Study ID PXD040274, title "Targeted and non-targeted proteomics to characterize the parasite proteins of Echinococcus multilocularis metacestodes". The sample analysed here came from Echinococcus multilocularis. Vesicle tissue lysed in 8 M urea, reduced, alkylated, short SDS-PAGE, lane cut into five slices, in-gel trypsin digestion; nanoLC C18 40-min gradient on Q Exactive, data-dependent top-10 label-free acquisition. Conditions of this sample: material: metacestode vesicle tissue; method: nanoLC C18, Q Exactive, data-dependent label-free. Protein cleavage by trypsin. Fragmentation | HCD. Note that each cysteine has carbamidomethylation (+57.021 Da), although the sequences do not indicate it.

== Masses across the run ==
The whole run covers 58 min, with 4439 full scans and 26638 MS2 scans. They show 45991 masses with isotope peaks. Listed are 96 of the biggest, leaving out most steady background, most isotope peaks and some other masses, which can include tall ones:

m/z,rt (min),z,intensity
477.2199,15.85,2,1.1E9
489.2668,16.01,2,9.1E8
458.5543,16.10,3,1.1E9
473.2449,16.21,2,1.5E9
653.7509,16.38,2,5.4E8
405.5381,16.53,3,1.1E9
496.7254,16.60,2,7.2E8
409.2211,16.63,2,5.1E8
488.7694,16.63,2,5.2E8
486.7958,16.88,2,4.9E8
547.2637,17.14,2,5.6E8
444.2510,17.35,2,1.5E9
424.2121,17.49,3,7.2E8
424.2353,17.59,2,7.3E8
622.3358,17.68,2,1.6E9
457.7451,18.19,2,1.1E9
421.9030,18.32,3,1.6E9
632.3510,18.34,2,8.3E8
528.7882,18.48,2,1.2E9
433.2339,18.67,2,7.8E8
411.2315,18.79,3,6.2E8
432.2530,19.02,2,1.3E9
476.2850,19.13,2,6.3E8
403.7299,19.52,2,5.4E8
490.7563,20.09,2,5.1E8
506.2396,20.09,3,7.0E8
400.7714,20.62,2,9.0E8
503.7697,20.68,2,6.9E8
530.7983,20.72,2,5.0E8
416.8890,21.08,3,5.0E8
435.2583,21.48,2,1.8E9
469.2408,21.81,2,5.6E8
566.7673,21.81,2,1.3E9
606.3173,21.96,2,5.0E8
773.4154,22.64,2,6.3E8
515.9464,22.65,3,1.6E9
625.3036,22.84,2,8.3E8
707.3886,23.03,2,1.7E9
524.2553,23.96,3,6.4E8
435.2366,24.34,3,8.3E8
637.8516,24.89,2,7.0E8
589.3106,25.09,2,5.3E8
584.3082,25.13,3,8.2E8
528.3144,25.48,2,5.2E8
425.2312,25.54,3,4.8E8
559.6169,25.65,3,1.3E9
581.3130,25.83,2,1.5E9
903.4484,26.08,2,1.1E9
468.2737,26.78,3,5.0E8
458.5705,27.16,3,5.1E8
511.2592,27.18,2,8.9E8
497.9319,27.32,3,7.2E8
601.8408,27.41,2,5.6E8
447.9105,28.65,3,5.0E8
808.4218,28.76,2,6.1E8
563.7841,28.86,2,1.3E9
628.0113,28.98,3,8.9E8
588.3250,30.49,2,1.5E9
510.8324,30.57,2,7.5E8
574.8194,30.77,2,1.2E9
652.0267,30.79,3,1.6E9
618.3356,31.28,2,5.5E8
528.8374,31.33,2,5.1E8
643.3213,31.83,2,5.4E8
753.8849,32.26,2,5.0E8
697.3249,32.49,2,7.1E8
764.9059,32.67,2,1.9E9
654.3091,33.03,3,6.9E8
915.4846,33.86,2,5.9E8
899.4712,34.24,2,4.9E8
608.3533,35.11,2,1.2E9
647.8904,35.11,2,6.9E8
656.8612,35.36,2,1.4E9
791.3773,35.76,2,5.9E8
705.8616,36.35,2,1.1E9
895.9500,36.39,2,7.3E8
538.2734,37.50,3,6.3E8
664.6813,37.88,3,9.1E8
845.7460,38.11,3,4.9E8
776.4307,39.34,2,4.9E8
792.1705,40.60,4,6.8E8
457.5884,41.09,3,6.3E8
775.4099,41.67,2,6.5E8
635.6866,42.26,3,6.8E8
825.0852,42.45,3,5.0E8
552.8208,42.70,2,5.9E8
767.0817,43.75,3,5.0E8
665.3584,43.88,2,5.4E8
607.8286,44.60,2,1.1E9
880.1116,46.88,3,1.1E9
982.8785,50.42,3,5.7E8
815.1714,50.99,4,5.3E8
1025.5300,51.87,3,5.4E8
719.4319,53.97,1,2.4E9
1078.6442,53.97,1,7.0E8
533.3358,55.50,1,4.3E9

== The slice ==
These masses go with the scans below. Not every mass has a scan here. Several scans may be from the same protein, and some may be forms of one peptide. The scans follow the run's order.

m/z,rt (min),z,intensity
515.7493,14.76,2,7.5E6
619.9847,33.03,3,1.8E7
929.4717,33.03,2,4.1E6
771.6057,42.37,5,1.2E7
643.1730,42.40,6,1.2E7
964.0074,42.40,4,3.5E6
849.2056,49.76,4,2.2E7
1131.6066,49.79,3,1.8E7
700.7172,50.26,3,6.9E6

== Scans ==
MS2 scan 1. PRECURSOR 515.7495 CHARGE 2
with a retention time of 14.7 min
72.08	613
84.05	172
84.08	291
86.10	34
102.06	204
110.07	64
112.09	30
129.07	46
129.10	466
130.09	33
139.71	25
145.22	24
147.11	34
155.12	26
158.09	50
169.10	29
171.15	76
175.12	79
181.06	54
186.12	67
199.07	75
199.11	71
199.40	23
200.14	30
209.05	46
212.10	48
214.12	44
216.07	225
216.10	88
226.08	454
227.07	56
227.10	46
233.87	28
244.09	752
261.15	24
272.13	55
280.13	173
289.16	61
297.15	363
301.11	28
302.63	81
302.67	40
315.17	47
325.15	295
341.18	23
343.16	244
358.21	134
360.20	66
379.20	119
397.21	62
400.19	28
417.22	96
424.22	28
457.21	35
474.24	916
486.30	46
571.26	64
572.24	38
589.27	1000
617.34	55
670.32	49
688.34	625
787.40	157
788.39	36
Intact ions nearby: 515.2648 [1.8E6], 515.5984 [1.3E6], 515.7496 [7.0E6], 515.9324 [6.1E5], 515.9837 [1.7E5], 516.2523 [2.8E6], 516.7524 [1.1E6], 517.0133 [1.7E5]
Top hit: ENVVDGGAGGR (0.99)
From: Adducin related protein (EmuJ_000830600, A0A068YEQ8)
Annotated peaks:
72.08,imm(V)
84.05,imm(E-H2O)
102.06,a1
112.09,imm(R-NH3)
129.07,int GA
158.09,y1-NH3
175.12,y1
186.12,int NV-CO
214.12,int NV
216.10,a2
226.08,b2-H2O
227.07,b2-NH3
244.09,b2
272.13,y3-NH3
289.16,y3
301.11,int DGGA
315.17,a3
325.15,b3-H2O
343.16,b3
360.20,y4
417.22,y5
424.22,b4-H2O
457.21,y6-NH3
474.24,y6
571.26,y7-H2O
572.24,y7-NH3
589.27,y7
670.32,y8-H2O
688.34,y8
787.40,y9

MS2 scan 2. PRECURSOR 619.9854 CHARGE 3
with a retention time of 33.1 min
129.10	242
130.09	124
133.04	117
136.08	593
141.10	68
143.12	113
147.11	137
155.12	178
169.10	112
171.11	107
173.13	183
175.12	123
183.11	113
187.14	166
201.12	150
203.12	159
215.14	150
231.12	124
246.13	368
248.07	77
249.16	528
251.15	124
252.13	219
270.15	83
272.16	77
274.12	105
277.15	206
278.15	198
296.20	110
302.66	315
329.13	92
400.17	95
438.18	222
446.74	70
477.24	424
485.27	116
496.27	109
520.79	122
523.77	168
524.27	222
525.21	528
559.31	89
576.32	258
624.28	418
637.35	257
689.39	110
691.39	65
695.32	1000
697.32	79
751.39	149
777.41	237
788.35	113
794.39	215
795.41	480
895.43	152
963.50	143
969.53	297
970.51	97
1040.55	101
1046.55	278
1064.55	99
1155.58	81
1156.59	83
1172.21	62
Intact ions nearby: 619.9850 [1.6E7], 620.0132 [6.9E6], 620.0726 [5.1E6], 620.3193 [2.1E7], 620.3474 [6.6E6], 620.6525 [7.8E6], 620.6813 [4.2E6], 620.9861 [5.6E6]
Top hit: CIIHLGTPATVAVSCMK (0.99)
From: Adducin related protein (EmuJ_000830600, A0A068YEQ8)
Annotated peaks:
129.10,y1-H2O
130.09,y1-NH3
133.04,a1
141.10,int PA-CO
143.12,int LG-CO
147.11,y1
169.10,int PA
171.11,int LG
173.13,int TV-CO
183.11,int TV-H2O
201.12,int TV
246.13,a2
248.07,int SC
251.15,int IH
252.13,int TPA-H2O
270.15,int TPA
272.16,int LGT
274.12,b2
278.15,y2
438.18,y3
446.74,b8++
496.27,a4
523.77,b10-H2O++
524.27,b4
525.21,y4
624.28,y5
637.35,b5
695.32,y6
777.41,b7-H2O
794.39,y7
795.41,b7
895.43,y8
963.50,b9
1046.55,b10-H2O
1064.55,b10

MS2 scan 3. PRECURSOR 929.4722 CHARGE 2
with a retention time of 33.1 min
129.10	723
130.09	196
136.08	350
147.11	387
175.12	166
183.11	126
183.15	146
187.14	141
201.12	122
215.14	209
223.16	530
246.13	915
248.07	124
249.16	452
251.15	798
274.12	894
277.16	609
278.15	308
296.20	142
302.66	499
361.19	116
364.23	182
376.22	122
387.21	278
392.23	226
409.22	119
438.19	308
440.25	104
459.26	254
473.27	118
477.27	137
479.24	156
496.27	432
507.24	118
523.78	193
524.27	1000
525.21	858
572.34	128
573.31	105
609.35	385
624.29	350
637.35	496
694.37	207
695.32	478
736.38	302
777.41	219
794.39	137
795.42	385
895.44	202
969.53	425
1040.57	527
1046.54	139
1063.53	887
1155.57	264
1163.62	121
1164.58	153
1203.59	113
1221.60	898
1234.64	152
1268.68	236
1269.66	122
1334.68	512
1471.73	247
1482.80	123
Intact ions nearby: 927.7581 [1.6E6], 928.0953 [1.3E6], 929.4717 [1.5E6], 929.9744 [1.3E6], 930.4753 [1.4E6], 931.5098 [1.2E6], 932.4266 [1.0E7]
Same neutral mass as scan 2, in a different charge state and at about the same time. The peaks in common include that scan's y1, y2, y3, y4, y5, y6, y7 and y8.
Top hit: CIIHLGTPATVAVSCMK (0.99)
From: Adducin related protein (EmuJ_000830600, A0A068YEQ8)
Annotated peaks:
129.10,y1-H2O
130.09,y1-NH3
147.11,y1
183.11,int TV-H2O
201.12,int TV
223.16,int IH-CO
246.13,a2
248.07,int SC
251.15,int IH
274.12,b2
278.15,y2
364.23,int IIH
387.21,b3
409.22,int HLGT
438.19,y3
440.25,int PATVA
496.27,a4
523.78,b10-H2O++
524.27,b4
525.21,y4
573.31,b11-H2O++
624.29,y5
637.35,b5
694.37,b6
695.32,y6
736.38,y14++
777.41,b7-H2O
794.39,y7
795.42,b7
895.44,y8
1046.54,b10-H2O
1063.53,y10
1163.62,b11
1164.58,y11
1203.59,y12-H2O
1221.60,y12
1334.68,y13
1471.73,y14
Likely co-fragmented peptide: YLVTIIDAPGHRDFIK/2 at m/z 929.52, with b2 277.16, b3 376.22, b4 477.27, y8 969.53, y9 1040.57, y11 1268.68, y13 1482.80

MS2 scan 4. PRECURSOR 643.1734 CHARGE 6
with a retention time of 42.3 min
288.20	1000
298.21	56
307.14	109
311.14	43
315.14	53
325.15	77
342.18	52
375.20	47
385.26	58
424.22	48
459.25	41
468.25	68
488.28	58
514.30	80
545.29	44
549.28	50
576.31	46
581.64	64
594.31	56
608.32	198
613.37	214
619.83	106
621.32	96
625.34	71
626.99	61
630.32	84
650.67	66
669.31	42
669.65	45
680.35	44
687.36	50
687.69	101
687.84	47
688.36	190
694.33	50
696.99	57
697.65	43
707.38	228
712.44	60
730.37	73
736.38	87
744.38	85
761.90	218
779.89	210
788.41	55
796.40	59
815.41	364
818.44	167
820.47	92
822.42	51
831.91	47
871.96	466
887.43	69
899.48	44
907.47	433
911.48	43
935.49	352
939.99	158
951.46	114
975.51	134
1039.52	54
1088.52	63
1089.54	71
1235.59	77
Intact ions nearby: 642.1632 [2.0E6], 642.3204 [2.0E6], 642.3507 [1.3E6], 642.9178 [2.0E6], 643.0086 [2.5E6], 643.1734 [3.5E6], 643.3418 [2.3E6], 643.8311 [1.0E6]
Top hit: LNSHGVVLDPGSTVLGVEQAGWLFHSAVHSTRPDIR with an M+2 precursor (0.90)
From: Adducin related protein (EmuJ_000830600, A0A068YEQ8)
Annotated peaks:
288.20,y2
315.14,int AGW
459.25,y12+++
468.25,b9++
545.29,b11++
576.31,y10++
608.32,b6
619.83,y11++
626.99,y16+++
630.32,b13-H2O++
650.67,y17+++
680.35,b14-NH3++
688.36,y12++
707.38,b7
736.38,y19+++
761.90,y13++
788.41,y21+++
818.44,y14++
820.47,b8
911.48,y15++
935.49,b9
939.99,y16++
975.51,y17++

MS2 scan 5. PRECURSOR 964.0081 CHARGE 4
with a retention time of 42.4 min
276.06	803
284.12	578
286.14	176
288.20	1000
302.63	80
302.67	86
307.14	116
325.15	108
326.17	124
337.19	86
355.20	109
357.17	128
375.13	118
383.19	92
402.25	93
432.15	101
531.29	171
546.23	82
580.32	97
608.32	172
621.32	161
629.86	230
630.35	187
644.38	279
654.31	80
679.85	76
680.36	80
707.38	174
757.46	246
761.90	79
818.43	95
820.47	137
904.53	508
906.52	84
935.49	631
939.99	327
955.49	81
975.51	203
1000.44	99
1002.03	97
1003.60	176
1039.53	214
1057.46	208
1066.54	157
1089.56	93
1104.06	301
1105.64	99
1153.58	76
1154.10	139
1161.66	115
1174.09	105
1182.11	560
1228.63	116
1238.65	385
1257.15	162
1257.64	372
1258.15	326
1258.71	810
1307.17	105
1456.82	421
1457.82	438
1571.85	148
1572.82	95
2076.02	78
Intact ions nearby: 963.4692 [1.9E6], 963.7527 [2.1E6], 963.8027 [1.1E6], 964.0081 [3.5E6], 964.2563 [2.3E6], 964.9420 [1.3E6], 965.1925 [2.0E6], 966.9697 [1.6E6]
Top hit: LNSHGVVLDPGSTVLGVEQAGWLFHSAVHSTRPDIR with an M+1 precursor (0.90)
From: Adducin related protein (EmuJ_000830600, A0A068YEQ8)
Annotated peaks:
286.14,int GVE
288.20,y2
326.17,int LDP
357.17,int VEQ
383.19,int LDPG
580.32,a6
608.32,b6
679.85,b14-H2O++
680.36,b14-NH3++
707.38,b7
761.90,y13++
818.43,y14++
820.47,b8
935.49,b9
939.99,y16++
975.51,y17++
1039.53,y18++
1089.56,b11
1104.06,y19++
1153.58,y20++
1182.11,y21++
1238.65,y11

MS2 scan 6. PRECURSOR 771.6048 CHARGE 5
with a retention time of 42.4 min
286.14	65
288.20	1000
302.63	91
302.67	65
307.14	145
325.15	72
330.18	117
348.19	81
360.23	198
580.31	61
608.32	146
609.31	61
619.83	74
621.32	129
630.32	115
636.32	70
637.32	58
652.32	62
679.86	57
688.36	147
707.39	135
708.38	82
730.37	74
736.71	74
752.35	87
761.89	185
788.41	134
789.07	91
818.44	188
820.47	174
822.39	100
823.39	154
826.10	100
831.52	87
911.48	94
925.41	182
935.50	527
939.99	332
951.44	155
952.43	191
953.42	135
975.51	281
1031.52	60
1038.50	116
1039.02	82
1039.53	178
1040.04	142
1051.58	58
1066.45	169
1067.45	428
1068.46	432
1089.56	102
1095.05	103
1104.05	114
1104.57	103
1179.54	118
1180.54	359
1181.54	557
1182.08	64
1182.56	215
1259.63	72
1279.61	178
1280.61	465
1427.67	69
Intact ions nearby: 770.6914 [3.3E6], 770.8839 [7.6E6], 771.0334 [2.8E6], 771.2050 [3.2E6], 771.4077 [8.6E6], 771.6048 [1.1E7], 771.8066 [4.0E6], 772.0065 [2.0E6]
Top hit: LNSHGVVLDPGSTVLGVEQAGWLFHSAVHSTRPDIR with an M+2 precursor (0.85); none of these (0.15)
From: Adducin related protein (EmuJ_000830600, A0A068YEQ8)
Annotated peaks:
286.14,int GVE
288.20,y2
608.32,b6
619.83,y11++
630.32,b13-H2O++
679.86,b14-H2O++
688.36,y12++
707.39,b7
708.38,y33^5
761.89,y13++
788.41,y21+++
818.44,y14++
820.47,b8
826.10,y22+++
911.48,y15++
935.50,b9
939.99,y16++
975.51,y17++
1039.53,y18++
1089.56,b11
1095.05,y19-H2O++
1104.05,y19++
1182.08,y21++
1259.63,b13-H2O

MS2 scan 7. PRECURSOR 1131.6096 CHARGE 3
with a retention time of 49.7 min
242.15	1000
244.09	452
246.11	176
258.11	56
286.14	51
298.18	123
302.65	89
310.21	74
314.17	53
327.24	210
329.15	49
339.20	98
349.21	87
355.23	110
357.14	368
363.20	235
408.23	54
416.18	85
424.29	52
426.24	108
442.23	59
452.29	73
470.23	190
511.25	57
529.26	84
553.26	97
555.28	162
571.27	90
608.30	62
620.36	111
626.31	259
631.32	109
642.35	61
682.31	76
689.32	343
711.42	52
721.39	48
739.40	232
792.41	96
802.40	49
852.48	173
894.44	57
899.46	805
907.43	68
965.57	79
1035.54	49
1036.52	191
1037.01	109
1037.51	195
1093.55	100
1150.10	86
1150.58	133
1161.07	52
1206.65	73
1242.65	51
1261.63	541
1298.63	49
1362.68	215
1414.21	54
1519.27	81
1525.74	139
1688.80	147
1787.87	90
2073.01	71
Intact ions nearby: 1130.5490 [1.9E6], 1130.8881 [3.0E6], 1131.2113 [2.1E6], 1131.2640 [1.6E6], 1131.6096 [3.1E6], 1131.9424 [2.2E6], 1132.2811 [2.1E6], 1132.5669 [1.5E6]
Top hit: AGLLPLSQEAIILGEVVYYTPQHPLPNDSTR with an M+1 precursor (0.90)
From: Adducin related protein (EmuJ_000830600, A0A068YEQ8)
Annotated peaks:
242.15,b3
258.11,int QE
286.14,int GEV
298.18,int PLS
314.17,int EAI
327.24,a4
329.15,int QEA
355.23,b4
363.20,y3
416.18,int SQEA
424.29,a5
426.24,int PLSQ
442.23,int QEAI
452.29,b5
555.28,int PLSQE
626.31,int PLSQEA
631.32,y11++
689.32,y6
802.40,y7
894.44,y15++
899.46,y8
1036.52,y9
1037.01,y18++
1037.51,y18++ M+1
1093.55,y19++
1150.10,y20++
1261.63,y11
1362.68,y12
1414.21,y25++
1519.27,y27++
1525.74,y13
1688.80,y14
1787.87,y15
2073.01,y18

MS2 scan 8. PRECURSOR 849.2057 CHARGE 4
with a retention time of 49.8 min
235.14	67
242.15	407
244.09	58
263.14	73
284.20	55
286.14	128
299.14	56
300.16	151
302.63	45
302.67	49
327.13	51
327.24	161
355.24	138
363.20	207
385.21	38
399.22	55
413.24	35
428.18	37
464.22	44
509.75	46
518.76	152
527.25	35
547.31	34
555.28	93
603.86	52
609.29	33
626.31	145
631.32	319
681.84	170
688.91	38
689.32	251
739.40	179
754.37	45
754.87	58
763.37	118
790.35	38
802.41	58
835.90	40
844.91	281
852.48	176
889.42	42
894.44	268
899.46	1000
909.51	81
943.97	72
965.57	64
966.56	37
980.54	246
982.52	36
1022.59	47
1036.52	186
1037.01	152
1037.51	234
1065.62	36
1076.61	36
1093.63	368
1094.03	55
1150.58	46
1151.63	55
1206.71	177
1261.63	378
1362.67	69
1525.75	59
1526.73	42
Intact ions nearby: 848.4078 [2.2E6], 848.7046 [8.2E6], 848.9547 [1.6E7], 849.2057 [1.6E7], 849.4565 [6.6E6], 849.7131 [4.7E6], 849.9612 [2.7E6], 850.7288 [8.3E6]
Top hit: AGLLPLSQEAIILGEVVYYTPQHPLPNDSTR with an M+2 precursor (0.99)
From: Adducin related protein (EmuJ_000830600, A0A068YEQ8)
Annotated peaks:
235.14,int VY-CO
242.15,b3
263.14,int VY
284.20,int GLL
286.14,int GEV
299.14,int YY-CO
300.16,int LGE
327.13,int YY
327.24,a4
355.24,b4
363.20,y3
385.21,int GEVV
399.22,int LGEV
413.24,int ILGE
428.18,int YYT
464.22,int TPQH
509.75,y9-H2O++
518.76,y9++
555.28,int PLSQE
626.31,int PLSQEA
631.32,y11++
681.84,y12++
689.32,y6
754.37,y13-H2O++
754.87,y13-NH3++
763.37,y13++
802.41,y7
835.90,y14-H2O++
844.91,y14++
894.44,y15++
899.46,y8
909.51,b9
943.97,y16++
980.54,b10
1036.52,y9
1037.01,y18++
1037.51,y18++ M+1
1076.61,b11-NH3
1093.63,b11
1206.71,b12
1261.63,y11
1362.67,y12
1525.75,y13

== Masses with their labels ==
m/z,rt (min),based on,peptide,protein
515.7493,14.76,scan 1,ENVVDGGAGGR,Adducin related protein (A0A068YEQ8)
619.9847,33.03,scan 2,CIIHLGTPATVAVSCMK,Adducin related protein (A0A068YEQ8)
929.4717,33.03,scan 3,CIIHLGTPATVAVSCMK,Adducin related protein (A0A068YEQ8)
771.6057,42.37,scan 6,LNSHGVVLDPGSTVLGVEQAGWLFHSAVHSTRPDIR with an M+2 precursor,Adducin related protein (A0A068YEQ8)
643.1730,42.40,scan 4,LNSHGVVLDPGSTVLGVEQAGWLFHSAVHSTRPDIR with an M+2 precursor,Adducin related protein (A0A068YEQ8)
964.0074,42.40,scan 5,LNSHGVVLDPGSTVLGVEQAGWLFHSAVHSTRPDIR with an M+1 precursor,Adducin related protein (A0A068YEQ8)
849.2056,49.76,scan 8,AGLLPLSQEAIILGEVVYYTPQHPLPNDSTR with an M+2 precursor,Adducin related protein (A0A068YEQ8)
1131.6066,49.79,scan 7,AGLLPLSQEAIILGEVVYYTPQHPLPNDSTR with an M+1 precursor,Adducin related protein (A0A068YEQ8)
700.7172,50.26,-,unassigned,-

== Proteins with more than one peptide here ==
- Scans 1, 2, 3, 4, 5, 6, 7 and 8: 4 peptides of Adducin related protein (EmuJ_000830600, A0A068YEQ8). These scans cover residues 185-279 of its 850 residues.